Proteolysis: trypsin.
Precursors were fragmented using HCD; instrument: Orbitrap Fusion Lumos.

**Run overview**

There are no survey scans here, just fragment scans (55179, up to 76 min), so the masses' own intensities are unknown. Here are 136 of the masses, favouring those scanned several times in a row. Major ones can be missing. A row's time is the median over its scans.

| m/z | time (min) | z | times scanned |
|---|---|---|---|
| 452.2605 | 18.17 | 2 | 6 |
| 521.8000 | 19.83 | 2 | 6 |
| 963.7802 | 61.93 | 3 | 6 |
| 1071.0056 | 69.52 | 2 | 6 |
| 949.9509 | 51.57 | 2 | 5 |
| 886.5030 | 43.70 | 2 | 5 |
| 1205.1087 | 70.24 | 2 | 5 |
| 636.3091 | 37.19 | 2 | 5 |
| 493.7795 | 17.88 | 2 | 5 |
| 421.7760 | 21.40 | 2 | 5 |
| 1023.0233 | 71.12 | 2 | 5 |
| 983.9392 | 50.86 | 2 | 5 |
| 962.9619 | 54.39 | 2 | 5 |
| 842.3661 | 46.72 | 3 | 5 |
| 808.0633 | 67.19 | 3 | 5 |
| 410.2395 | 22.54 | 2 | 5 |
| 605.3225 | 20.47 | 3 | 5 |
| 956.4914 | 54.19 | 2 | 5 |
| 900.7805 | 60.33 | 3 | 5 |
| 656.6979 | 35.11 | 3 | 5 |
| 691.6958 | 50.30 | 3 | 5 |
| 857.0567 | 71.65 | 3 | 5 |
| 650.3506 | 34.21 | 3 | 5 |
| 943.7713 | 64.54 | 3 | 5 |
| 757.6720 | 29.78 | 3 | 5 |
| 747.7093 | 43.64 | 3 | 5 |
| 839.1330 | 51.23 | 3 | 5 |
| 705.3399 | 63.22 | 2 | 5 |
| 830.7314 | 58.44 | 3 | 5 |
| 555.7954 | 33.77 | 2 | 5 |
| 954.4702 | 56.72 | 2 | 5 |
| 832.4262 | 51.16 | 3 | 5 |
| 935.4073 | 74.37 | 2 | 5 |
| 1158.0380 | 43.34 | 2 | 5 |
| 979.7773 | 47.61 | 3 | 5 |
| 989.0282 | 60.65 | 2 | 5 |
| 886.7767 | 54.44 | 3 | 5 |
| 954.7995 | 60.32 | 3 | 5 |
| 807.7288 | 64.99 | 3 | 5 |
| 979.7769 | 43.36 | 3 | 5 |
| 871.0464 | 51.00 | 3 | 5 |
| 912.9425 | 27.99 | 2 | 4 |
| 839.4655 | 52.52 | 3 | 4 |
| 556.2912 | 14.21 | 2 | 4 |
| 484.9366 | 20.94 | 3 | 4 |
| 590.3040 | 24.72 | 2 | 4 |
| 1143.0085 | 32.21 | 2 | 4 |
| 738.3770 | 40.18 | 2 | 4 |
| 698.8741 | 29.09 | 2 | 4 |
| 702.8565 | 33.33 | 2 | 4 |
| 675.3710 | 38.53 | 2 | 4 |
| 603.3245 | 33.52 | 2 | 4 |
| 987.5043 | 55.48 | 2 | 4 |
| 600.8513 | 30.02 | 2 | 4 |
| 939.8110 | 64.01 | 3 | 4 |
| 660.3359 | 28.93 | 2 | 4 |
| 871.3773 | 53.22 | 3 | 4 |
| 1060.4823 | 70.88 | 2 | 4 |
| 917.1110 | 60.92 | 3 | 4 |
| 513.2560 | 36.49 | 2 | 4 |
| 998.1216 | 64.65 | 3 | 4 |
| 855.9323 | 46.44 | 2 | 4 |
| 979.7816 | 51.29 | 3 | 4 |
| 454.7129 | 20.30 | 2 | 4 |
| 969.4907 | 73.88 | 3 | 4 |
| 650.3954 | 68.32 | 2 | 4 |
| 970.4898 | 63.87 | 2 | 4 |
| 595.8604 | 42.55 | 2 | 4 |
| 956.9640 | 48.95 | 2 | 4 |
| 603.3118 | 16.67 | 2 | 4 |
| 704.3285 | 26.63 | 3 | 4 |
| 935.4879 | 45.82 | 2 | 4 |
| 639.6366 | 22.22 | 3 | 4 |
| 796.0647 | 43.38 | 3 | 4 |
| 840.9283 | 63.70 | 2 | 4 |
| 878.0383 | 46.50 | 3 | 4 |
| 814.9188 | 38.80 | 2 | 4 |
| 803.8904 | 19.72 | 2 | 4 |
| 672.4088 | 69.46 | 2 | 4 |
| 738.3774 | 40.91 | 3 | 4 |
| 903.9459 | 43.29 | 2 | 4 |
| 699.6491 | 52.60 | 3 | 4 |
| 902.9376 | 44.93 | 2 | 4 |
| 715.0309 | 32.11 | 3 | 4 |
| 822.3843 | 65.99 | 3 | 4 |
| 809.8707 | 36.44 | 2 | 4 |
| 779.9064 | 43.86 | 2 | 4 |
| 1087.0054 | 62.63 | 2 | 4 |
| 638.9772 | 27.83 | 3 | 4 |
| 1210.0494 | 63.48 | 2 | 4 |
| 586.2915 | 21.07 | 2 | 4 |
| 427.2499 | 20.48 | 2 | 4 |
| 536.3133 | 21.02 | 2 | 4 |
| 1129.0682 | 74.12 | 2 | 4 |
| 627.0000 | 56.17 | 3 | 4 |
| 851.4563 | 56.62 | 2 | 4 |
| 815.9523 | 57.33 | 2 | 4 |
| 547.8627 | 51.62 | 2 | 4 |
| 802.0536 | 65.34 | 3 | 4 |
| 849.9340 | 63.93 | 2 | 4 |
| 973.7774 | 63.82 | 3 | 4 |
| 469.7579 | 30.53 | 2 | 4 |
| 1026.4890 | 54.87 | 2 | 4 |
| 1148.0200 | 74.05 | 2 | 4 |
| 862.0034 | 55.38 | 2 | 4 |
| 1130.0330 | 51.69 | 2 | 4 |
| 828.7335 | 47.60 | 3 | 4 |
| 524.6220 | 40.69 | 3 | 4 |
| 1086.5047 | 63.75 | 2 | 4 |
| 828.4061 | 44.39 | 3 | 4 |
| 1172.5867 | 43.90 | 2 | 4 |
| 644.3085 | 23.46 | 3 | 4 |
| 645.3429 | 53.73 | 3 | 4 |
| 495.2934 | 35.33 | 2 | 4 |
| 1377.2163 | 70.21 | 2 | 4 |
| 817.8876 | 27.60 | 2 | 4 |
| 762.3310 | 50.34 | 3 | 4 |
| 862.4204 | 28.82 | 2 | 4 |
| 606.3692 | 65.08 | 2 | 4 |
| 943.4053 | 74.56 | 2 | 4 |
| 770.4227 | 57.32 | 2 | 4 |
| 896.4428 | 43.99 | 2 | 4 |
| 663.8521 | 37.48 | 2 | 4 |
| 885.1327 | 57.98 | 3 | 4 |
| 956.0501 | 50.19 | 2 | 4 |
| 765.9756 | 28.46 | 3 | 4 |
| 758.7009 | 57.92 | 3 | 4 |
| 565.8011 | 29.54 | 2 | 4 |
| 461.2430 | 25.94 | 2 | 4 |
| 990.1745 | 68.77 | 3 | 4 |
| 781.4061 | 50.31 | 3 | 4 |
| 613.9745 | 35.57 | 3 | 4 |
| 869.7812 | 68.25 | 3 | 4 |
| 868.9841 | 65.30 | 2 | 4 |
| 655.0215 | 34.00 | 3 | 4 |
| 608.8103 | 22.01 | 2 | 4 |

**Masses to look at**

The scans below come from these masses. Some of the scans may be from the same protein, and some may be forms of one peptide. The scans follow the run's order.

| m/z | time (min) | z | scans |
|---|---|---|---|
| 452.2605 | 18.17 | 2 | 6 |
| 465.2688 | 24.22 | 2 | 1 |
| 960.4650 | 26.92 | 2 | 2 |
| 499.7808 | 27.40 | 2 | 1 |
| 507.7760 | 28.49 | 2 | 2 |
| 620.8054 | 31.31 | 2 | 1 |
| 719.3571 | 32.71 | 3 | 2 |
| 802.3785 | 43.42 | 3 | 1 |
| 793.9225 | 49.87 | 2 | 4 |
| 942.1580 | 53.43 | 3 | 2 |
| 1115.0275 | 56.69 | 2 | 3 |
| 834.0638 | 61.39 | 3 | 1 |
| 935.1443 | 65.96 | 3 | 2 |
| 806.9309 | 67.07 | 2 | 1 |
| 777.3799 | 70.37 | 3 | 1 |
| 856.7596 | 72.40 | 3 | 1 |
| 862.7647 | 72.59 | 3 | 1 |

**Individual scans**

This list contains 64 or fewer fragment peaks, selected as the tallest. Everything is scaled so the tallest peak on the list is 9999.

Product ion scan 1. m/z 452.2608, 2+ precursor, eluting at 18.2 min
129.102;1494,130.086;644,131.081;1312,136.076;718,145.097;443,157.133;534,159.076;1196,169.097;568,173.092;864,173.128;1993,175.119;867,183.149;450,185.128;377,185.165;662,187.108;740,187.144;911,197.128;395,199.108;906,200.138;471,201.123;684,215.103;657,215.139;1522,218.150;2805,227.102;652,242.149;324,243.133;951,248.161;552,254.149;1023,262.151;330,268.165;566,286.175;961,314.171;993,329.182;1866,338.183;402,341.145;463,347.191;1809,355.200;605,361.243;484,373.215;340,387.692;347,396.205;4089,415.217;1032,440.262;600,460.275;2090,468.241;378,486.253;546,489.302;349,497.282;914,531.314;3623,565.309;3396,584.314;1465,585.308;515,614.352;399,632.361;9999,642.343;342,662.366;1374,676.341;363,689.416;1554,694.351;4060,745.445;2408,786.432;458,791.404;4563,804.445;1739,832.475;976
Labelled peaks: y2 +AK 218.150; y3 +E 347.191; y4 +L 460.275; y5 +A 531.314; y6 +T 632.361; y7 +I 745.445; y8 +S 832.475; b2 +AS 159.076; y1-H2O 129.102; y1-NH3 130.086; y2-H2O 200.138; y2-NH3 201.123; y3-H2O 329.182; y6-H2O 614.352; b3-H2O 254.149; b4-H2O 355.200; a2 131.081; internal-ITA-H2O 268.165; internal-ITA 286.175; internal-ALE 314.171; internal-TALE 415.217
Candidate peptides: {"ASITALEAK": "almost certain"}

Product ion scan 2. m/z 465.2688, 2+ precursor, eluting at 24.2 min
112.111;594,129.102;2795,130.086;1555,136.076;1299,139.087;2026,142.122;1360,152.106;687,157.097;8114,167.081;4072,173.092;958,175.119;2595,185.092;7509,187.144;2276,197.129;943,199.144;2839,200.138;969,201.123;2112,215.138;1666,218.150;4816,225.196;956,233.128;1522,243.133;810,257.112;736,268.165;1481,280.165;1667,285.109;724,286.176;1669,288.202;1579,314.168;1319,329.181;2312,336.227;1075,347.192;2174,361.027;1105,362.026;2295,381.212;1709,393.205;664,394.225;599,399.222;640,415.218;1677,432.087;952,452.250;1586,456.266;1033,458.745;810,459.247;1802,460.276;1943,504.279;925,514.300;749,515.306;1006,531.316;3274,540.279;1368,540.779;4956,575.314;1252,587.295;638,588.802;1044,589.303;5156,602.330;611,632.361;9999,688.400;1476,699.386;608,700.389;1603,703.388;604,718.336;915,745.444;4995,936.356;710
Against scan 1, the neutral mass is about 26.02 Da heavier. Recurring here: that scan's y2, y3, y4, y5, y6 and y7. Shifted by that mass: that scan's b2 to 185.092.
Labelled peaks: y2 +AK 218.150; y3 +E 347.192; y4 +L 460.276; y5 +A 531.316; y6 +T 632.361; y7 +I 745.444; b2 +(+26.02)-AS 185.092; b4 +IT 399.222; y1-H2O 129.102; y1-NH3 130.086; y2-H2O 200.138; y2-NH3 201.123; y3-H2O 329.181; b2-H2O 167.081; b3-H2O 280.165; b4-H2O 381.212; b5-H2O 452.250; a2 157.097; prec-H2O++ 456.266; internal-TA 173.092; internal-IT-CO 187.144; internal-IT-H2O 197.129; internal-IT 215.138; internal-LE 243.133; internal-ITA-H2O 268.165; internal-ITA 286.176; internal-ALE 314.168; internal-TALE 415.218
Candidate peptides: {"(+26.02)-ASITALEAK": "highly likely"}

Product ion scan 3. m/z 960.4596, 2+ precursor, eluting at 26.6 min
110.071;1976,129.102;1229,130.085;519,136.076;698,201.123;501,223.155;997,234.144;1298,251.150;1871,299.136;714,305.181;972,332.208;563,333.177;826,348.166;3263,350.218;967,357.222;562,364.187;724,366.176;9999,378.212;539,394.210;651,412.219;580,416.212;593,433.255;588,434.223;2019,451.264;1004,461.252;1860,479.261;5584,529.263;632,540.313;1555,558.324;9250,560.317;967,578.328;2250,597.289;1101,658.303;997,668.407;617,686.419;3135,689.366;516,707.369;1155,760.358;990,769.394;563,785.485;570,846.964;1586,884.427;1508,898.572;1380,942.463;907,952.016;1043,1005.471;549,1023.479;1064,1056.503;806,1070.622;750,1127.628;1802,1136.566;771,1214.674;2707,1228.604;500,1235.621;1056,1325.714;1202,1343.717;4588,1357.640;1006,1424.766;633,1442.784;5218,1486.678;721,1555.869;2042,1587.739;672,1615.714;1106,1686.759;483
Labelled peaks: y2 +SK 234.144; y3 +A 305.181; y4 +E 434.223; b3 +SRL 357.222; b6 +PWE 769.394; b7 +D 884.427; b9 +TA 1056.503; b11 +AT 1228.604; b12 +E 1357.640; b13 +E 1486.678; b14 +E 1615.714; b15 +A 1686.759; y1-H2O 129.102; y1-NH3 130.085; y4-H2O 416.212
Candidate peptides: {"SRLPWEDTAATEEEASK": "highly likely"}

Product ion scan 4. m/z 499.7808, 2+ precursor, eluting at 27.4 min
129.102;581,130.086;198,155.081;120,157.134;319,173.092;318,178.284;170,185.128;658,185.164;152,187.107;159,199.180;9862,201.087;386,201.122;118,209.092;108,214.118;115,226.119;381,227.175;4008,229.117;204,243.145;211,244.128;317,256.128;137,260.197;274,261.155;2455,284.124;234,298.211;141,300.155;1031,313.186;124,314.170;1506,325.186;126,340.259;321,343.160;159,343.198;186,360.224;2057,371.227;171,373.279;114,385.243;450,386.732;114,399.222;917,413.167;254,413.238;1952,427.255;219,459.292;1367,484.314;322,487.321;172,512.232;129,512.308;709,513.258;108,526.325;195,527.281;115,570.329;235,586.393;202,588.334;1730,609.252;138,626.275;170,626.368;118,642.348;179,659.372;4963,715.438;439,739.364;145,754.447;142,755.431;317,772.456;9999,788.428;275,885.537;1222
Labelled peaks: y2 +LK 260.197; y3 +I 373.279; y4 +N 487.321; y5 +V 586.393; y6 +E 715.438; b2 +(+26.02)-EQ 284.124; b3 +E 413.167; b4 +V 512.232; b5 +N 626.275; b6 +I 739.364; y1-H2O 129.102; y1-NH3 130.086; y7-H2O++ 413.238; b5-NH3 609.252; a2 256.128
Candidate peptides: {"(+26.02)-EQEVNILK": "about even"}

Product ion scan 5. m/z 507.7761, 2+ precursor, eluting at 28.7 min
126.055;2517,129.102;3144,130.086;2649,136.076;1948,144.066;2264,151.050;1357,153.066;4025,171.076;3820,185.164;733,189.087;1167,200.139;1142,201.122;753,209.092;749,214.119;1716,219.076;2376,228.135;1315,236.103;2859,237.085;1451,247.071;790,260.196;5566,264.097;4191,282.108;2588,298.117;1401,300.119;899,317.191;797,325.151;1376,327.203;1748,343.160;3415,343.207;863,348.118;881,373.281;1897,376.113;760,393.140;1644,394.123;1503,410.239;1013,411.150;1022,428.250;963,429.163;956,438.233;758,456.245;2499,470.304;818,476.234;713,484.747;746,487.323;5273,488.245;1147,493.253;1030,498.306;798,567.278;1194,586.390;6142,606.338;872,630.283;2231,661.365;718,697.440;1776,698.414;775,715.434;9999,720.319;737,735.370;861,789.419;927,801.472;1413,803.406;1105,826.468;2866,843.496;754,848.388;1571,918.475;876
Labelled peaks: y2 +LK 260.196; y3 +I 373.281; y4 +N 487.323; y5 +V 586.390; y6 +E 715.434; y7 +Q 843.496; b2 +(+42.01)-EQ 300.119; b3 +E 429.163; y1-H2O 129.102; y1-NH3 130.086; y6-NH3 698.414; y7-NH3 826.468; b2-H2O 282.108; b3-H2O 411.150; a1 144.066; internal-EVN-H2O 325.151; internal-VNI 327.203; internal-EVN 343.160; internal-EVNI 456.245
Candidate peptides: {"(+42.01)-EQEVNILK": "highly likely"}

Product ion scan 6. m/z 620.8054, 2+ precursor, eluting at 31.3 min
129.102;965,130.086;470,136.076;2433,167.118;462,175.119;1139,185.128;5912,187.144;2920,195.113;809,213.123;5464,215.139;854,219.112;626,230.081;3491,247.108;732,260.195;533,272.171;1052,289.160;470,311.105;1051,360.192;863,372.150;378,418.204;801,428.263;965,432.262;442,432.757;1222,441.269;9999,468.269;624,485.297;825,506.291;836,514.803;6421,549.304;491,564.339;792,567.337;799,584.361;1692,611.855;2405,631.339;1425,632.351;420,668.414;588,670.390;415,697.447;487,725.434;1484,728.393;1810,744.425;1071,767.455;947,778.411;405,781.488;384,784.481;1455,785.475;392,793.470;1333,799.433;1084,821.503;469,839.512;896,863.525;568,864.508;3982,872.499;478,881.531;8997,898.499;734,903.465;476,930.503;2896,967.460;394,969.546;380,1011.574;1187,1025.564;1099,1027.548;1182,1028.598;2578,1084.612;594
Labelled peaks: y2 +LK 260.195; y5 +NQE 631.339; y6 +I 744.425; y7 +W 930.503; b2 +YM(+15.99) 311.105; y1-H2O 129.102; y1-NH3 130.086; b2-CH4SO 247.108; immonium Y 136.076
Candidate peptides: {"YM(+15.99)WINQELK": "highly likely"}

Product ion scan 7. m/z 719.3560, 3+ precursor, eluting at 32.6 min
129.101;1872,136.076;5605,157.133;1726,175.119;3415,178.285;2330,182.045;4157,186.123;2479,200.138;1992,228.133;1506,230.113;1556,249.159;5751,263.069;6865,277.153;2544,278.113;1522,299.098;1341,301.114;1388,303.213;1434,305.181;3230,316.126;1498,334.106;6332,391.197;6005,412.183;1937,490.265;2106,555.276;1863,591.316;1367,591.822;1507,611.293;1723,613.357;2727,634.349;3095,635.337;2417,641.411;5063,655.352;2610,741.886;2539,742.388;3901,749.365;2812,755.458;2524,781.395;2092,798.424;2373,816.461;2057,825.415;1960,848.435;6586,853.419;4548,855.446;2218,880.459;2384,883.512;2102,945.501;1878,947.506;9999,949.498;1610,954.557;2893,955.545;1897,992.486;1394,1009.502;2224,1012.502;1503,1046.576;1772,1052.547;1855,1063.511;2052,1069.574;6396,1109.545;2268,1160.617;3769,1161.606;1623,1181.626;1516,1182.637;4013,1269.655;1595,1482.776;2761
Labelled peaks: y1 +R 175.119; y2 +K 303.213; y5 +PQI 641.411; y6 +N 755.458; y7 +Q 883.512; y8 +A 954.557; y9 +D 1069.574; y10 +I 1182.637; y10++ 591.822; y13 +GNE 1482.776; y13++ 741.886; y14++ +I 798.424; y15++ +N 855.446; y17++ +AL 947.506; b2 +DM(+15.99) 263.069; b3 +A 334.106; y3-NH3++ 200.138; y9-NH3 1052.547; y18-NH3++ 1012.502; internal-GNE 301.114; y13++ isotope 742.388
Candidate peptides: {"DM(+15.99)ALNIGNEIDAQNPQIKR": "highly likely"}
Likely co-fragmented peptide: GGRPNEIEPPPPEMPPWQK (3+), giving b6 611.293; y5 655.352; b8 853.419; y9 1109.545

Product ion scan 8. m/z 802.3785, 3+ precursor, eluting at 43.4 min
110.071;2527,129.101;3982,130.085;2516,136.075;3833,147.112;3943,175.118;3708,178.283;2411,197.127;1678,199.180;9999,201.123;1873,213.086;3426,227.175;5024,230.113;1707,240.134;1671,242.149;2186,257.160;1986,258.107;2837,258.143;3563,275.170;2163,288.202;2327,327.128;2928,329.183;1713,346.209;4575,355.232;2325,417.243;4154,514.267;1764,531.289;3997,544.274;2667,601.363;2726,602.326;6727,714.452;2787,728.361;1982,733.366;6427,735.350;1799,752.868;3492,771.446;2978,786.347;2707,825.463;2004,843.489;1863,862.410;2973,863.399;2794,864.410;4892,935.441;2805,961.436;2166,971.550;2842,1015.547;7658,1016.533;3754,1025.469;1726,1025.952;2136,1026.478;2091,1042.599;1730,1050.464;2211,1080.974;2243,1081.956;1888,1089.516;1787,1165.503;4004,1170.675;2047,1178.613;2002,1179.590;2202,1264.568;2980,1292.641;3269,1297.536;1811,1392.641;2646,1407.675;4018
Labelled peaks: y1 +K 147.112; y2 +Q 275.170; y3 +A 346.209; y4 +A 417.243; y5 +N 531.289; y6 +A 602.326; y7 +M 733.366; y8 +M 864.410; y9 +A 935.441; y10 +D 1050.464; y11 +D 1165.503; y12 +V 1264.568; y13 +Q 1392.641; y18++ 1025.469; b2 +IL 227.175; b3 +Q 355.232; b12++ 735.350; y1-H2O 129.101; y1-NH3 130.085; y2-H2O 257.160; y2-NH3 258.143; y3-NH3 329.183; y5-NH3 514.267; y19-NH3++ 1080.974; a2 199.180; internal-QE-CO 230.113; internal-LQ 242.149; internal-QE 258.107; immonium H 110.071; immonium Y 136.075
Candidate peptides: {"ILQEYVEHQVDDAMMANAAQK with an M+1 precursor": "highly likely"}

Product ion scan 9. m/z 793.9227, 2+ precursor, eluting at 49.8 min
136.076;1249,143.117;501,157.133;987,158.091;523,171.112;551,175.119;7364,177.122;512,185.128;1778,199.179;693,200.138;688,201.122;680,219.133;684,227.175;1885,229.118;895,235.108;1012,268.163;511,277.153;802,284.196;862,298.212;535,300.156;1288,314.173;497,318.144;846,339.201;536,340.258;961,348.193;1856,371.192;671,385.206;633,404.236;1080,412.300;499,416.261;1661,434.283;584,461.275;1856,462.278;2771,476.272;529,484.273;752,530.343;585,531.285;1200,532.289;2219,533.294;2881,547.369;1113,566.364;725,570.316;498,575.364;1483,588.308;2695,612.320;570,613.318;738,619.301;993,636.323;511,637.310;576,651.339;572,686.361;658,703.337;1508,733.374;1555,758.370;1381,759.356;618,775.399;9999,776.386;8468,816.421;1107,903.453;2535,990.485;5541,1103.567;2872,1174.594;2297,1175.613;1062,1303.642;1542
Labelled peaks: y1 +R 175.119; y4 +LAG 416.261; y5 +D 531.285; y6 +G 588.308; y7 +D 703.337; y8 +L 816.421; y9 +S 903.453; y10 +S 990.485; y11 +L 1103.567; y12 +A 1174.594; y13 +E 1303.642; b2 +LA 185.128; b3 +V 284.196; b5 +EA 484.273; y1-NH3 158.091; a2 157.133; internal-AVE 300.156; internal-EAL 314.173; internal-AVEA 371.192
Candidate peptides: {"LAVEALSSLDGDLAGR": "almost certain"}

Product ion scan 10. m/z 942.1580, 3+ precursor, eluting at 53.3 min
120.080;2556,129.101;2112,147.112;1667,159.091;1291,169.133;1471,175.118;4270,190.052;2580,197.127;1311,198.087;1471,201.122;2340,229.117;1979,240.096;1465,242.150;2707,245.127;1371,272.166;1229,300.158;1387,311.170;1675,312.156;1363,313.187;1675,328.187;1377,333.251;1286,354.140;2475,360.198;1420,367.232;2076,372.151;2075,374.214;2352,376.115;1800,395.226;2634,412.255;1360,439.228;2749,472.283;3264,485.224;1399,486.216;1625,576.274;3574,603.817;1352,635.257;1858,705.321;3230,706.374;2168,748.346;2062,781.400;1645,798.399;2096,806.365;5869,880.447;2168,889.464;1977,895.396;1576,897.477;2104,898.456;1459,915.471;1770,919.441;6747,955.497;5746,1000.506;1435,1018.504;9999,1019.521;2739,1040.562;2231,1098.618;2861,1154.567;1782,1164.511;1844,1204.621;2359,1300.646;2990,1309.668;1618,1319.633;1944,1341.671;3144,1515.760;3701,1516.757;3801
Labelled peaks: y1 +R 175.118; y3 +AQ 374.214; y4++ +D 245.127; y5 +S 576.274; y6 +E 705.321; y7 +T 806.365; y8 +I 919.441; y9 +V 1018.504; y11 +SV 1204.621; y12 +D 1319.633; y14 +PV 1515.760; y18++ 955.497; b2 +LQ 242.150; b3 +A 313.187; b4 +V 412.255; b9 915.471; y9-H2O 1000.506; y22-H2O++ 1154.567; b4-NH3 395.226; b8-H2O 798.399; b9-H2O 897.477; b9-NH3 898.456; internal-VP-CO 169.133; internal-VP 197.127; internal-TV 201.122; internal-PVD 312.156; y14 isotope 1516.757
Candidate peptides: {"LQAVSESTVPPSLPVDSVVITESDAQR": "almost certain"}

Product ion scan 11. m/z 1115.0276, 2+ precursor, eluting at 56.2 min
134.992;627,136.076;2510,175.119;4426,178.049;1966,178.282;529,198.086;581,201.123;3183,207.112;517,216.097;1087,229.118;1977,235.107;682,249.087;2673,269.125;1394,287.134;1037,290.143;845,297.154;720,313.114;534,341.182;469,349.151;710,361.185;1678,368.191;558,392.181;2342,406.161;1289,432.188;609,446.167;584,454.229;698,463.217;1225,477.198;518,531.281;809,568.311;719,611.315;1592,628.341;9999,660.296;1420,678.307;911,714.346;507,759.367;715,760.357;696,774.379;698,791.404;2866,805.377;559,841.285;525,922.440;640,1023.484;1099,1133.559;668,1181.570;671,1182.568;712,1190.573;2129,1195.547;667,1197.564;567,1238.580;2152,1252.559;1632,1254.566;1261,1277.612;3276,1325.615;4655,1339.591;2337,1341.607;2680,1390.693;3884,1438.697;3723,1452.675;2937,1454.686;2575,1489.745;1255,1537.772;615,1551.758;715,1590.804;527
Labelled peaks: y1 +R 175.119; y2 +D 290.143; y3 +A 361.185; y6 +PGI 628.341; y7 +Y 791.404; y8 +M 922.440; y9 +T 1023.484; y11 +GS(+27.99) 1195.547; y12 +G 1252.559; y13 +S 1339.591; y14 +L 1452.675; b2 +DL 229.118; b3 +Y 392.181; b4 +A 463.217; b6 +NT 678.307; y6-NH3 611.315; y7-NH3 774.379; b6-H2O 660.296; b7-H2O 759.367; a2 201.123; internal-NT-H2O 198.086; internal-YA-CO 207.112; internal-NT 216.097; internal-YA 235.107; internal-ANT-H2O 269.125; internal-ANT 287.134; internal-YAN 349.151; internal-PGIAD 454.229; immonium Y 136.076
Candidate peptides: {"DLYANTVLSGGS(+27.99)TMYPGIADR": "highly likely"}

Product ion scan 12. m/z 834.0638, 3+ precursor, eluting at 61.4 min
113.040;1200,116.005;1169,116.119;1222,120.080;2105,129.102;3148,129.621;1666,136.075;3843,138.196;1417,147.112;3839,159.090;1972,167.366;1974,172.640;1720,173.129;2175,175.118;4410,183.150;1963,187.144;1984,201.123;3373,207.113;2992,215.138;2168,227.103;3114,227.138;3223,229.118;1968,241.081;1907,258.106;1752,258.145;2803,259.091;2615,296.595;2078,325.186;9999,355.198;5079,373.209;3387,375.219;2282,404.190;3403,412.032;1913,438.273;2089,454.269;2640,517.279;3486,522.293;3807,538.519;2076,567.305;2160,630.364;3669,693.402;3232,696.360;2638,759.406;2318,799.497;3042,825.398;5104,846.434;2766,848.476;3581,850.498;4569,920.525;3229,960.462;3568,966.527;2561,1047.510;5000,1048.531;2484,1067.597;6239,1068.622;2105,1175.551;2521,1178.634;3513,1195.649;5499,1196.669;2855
Labelled peaks: y1 +R 175.118; y3 +ND 404.190; y4 +L 517.279; y5 +L 630.364; y6 +E 759.406; y7 +S 846.434; y8 +N 960.462; y9 +S 1047.510; y10 +Q 1175.551; b3 +(+26.02)-LGQ 325.186; b4 +L 438.273; b5 +E 567.305; b6 +E 696.360; b7 +E 825.398
Candidate peptides: {"(+26.02)-LGQLEEELEEEQSNSELLNDR": "highly likely"}

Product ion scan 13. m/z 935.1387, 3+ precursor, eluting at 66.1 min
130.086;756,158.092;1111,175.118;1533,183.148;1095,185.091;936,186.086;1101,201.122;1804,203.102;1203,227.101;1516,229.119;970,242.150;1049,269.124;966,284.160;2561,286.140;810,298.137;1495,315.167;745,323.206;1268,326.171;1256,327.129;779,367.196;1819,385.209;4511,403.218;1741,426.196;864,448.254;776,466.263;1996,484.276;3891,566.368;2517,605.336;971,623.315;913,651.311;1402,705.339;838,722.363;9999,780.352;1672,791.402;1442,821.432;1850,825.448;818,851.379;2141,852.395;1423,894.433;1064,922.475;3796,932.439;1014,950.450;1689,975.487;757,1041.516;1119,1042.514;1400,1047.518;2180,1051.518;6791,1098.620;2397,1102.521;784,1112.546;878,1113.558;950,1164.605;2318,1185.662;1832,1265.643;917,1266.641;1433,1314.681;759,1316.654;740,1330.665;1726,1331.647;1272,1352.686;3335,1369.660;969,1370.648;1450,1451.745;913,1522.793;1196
Labelled peaks: y1 +R 175.118; y5 722.363; y6 +V 821.432; y7 +T 922.475; y8 +E 1051.518; y9 +I 1164.605; y10 +T 1265.643; y13 +AVS 1522.793; b2 +TT 203.102; b4 +VT 403.218; b14 1352.686; b15 +V 1451.745; y1-NH3 158.092; y5-NH3 705.339; b2-H2O 185.091; b3-H2O 284.160; b4-H2O 385.209; b5-H2O 484.276; internal-TV 201.122; internal-PND 327.129; internal-VPND 426.196
Candidate peptides: {"TTVTVPNDGGPIEAVSTIETVPYWTR": "highly likely"}

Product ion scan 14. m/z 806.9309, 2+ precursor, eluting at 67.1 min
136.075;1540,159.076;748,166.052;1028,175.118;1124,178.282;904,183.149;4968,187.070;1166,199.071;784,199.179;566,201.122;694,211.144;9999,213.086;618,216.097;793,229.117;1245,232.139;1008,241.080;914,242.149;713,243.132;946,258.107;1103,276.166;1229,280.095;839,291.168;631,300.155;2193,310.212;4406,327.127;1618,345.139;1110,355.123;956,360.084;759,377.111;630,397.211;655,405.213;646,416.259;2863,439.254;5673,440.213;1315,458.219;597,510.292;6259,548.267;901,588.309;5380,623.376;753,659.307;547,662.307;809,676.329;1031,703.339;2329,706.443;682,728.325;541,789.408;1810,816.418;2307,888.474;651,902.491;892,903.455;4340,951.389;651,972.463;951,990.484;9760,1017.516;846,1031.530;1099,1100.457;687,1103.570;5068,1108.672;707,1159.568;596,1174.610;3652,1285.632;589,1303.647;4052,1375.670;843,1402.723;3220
Compared with scan 9, the neutral mass is about 26.02 Da heavier. The peaks in common include that scan's y6, y7, y8, y9, y10, y11, y12 and y13. Shifted by that mass: that scan's b2 to 211.144, b3 to 310.212, b5 to 510.292.
Labelled peaks: y1 +R 175.118; y2 +G 232.139; y4 +LA 416.259; y6 +GD 588.309; y7 +D 703.339; y8 +L 816.418; y9 +S 903.455; y10 +S 990.484; y11 +L 1103.570; y12 +A 1174.610; y13 +E 1303.647; y14 +V 1402.723; b2 +(+26.02)-LA 211.144; b3 +V 310.212; b4 +E 439.254; b5 +A 510.292; b6 +L 623.376; y10-H2O 972.463; y13-H2O 1285.632; a2 183.149; internal-LS 201.122; internal-VE 229.117; internal-LAG 242.149; internal-AVE 300.155
Candidate peptides: {"(+26.02)-LAVEALSSLDGDLAGR": "highly likely"}

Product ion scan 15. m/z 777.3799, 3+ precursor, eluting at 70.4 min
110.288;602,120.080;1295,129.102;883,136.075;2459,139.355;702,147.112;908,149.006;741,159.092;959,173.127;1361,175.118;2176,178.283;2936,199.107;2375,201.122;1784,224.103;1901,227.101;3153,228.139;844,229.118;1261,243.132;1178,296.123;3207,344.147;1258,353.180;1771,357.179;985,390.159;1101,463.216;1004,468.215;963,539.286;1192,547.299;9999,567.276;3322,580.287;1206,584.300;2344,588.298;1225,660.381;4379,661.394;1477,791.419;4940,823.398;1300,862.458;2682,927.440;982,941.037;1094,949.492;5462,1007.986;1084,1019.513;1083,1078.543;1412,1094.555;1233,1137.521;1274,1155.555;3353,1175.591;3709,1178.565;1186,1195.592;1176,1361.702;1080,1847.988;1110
Labelled peaks: y1 +R 175.118; y5 547.299; y6 +L 660.381; y7 +M 791.419; y8 +A 862.458; y9 +S 949.492; y10 +E 1078.543; y11 +P 1175.591; y11++ 588.298; b5 584.300; b8 +LDD 927.440; b10 +LD 1155.555; b3-H2O 353.180; b4-NH3 468.215; b5-NH3 567.276; internal-PE-CO 199.107; internal-LD-CO 201.122; internal-PE 227.101; internal-LD 229.118; internal-LE 243.132; internal-LDD 344.147; internal-LEN 357.179; immonium F 120.080
Candidate peptides: {"QLENVLDDLDPESAMLPAGFR": "almost certain"}

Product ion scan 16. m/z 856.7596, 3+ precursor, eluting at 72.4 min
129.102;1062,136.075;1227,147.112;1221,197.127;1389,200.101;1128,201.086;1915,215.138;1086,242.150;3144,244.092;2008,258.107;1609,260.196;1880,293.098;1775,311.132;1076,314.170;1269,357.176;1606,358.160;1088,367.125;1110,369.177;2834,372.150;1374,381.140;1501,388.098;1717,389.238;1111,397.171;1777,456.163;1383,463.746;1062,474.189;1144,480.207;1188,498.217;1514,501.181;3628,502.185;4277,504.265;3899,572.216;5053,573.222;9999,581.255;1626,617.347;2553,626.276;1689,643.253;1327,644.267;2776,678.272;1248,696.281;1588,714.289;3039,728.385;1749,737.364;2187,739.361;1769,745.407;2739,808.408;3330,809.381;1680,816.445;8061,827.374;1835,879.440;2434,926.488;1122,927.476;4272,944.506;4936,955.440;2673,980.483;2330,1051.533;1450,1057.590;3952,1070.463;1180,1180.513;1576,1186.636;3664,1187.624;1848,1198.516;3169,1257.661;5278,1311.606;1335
Labelled peaks: y1 +K 147.112; y2 +L 260.196; y3 +E 389.238; y4 +D 504.265; y5 +I 617.347; y6 +Q 745.407; y7 +A 816.445; y8 +Q 944.506; y9 +L 1057.590; y10 +E 1186.636; y11 +A 1257.661; b4 397.171; b5 +T 498.217; b7 +TD 714.289; b8 +L 827.374; b9 +Q 955.440; b10 +D 1070.463; b11 +Q 1198.516; b12 +I 1311.606; y1-H2O 129.102; y6-NH3 728.385; y8-H2O 926.488; y8-NH3 927.476; y8-H2O++ 463.746; b5-H2O 480.207; b6-H2O 581.255; b7-H2O 696.281; b11-H2O 1180.513; a4 369.177; internal-QA 200.101; internal-AE 201.086; internal-LQ 242.150; internal-QD 244.092; internal-IAE 314.170; internal-DLQ 357.176; internal-IDE 358.160; internal-QDQ 372.150
Candidate peptides: {"LD(-18.01)GETTDLQDQIAELQAQIDELK": "about even", "LDGE(-18.01)TTDLQDQIAELQAQIDELK": "less likely", "LDGET(-18.01)TDLQDQIAELQAQIDELK": "less likely"}

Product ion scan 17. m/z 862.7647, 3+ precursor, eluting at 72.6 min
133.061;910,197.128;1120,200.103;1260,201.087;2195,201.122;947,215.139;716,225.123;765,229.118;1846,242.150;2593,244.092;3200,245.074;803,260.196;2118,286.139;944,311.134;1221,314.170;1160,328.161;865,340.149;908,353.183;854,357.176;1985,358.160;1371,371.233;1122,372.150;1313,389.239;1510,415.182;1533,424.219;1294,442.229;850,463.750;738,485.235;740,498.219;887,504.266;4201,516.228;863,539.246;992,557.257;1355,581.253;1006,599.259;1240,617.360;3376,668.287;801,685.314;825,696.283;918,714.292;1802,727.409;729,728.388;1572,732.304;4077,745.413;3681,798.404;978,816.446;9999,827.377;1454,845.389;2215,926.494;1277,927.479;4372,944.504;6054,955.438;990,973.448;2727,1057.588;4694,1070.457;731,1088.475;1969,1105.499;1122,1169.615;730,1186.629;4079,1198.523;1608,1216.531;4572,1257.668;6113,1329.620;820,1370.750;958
Labelled peaks: y2 +LK 260.196; y3 +E 389.239; y4 +D 504.266; y6 +QI 745.413; y7 +A 816.446; y8 +Q 944.504; y9 +L 1057.588; y10 +E 1186.629; y11 +A 1257.668; y12 +I 1370.750; b2 +LD 229.118; b3 +G 286.139; b4 +E 415.182; b5 +T 516.228; b7 +TD 732.304; b8 +L 845.389; b9 +Q 973.448; b10 +D 1088.475; b11 +Q 1216.531; b12 +I 1329.620; y3-H2O 371.233; y6-NH3 728.388; y8-H2O 926.494; y8-NH3 927.479; y8-H2O++ 463.750; b5-H2O 498.219; b7-H2O 714.292; b8-H2O 827.377; b9-H2O 955.438; b10-H2O 1070.457; b11-H2O 1198.523; a2 201.122; internal-QA 200.103; internal-AE 201.087; internal-LQ 242.150; internal-QD 244.092; internal-IAE 314.170; internal-QAQ 328.161; internal-IDE-H2O 340.149; internal-DLQ 357.176; internal-IDE 358.160; internal-QDQ 372.150; internal-QIAE 442.229; internal-LQDQ 485.235
Candidate peptides: {"LDGETTDLQDQIAELQAQIDELK": "almost certain"}

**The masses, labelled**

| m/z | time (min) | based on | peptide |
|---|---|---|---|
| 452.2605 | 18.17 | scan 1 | ASITALEAK |
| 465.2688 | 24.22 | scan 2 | (+26.02)-ASITALEAK |
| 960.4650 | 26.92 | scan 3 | SRLPWEDTAATEEEASK |
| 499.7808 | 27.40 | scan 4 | (+26.02)-EQEVNILK (only a guess) |
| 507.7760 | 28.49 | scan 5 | (+42.01)-EQEVNILK |
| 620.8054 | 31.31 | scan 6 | YM(+15.99)WINQELK |
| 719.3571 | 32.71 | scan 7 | DM(+15.99)ALNIGNEIDAQNPQIKR |
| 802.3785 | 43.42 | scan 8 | ILQEYVEHQVDDAMMANAAQK with an M+1 precursor |
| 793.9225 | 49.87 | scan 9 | LAVEALSSLDGDLAGR |
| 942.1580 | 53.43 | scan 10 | LQAVSESTVPPSLPVDSVVITESDAQR |
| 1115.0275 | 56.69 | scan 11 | DLYANTVLSGGS(+27.99)TMYPGIADR |
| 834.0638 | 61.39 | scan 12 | (+26.02)-LGQLEEELEEEQSNSELLNDR |
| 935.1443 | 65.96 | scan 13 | TTVTVPNDGGPIEAVSTIETVPYWTR |
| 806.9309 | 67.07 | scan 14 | (+26.02)-LAVEALSSLDGDLAGR |
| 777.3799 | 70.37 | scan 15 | QLENVLDDLDPESAMLPAGFR |
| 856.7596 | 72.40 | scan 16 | LD(-18.01)GETTDLQDQIAELQAQIDELK (site uncertain) |
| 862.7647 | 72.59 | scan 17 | LDGETTDLQDQIAELQAQIDELK |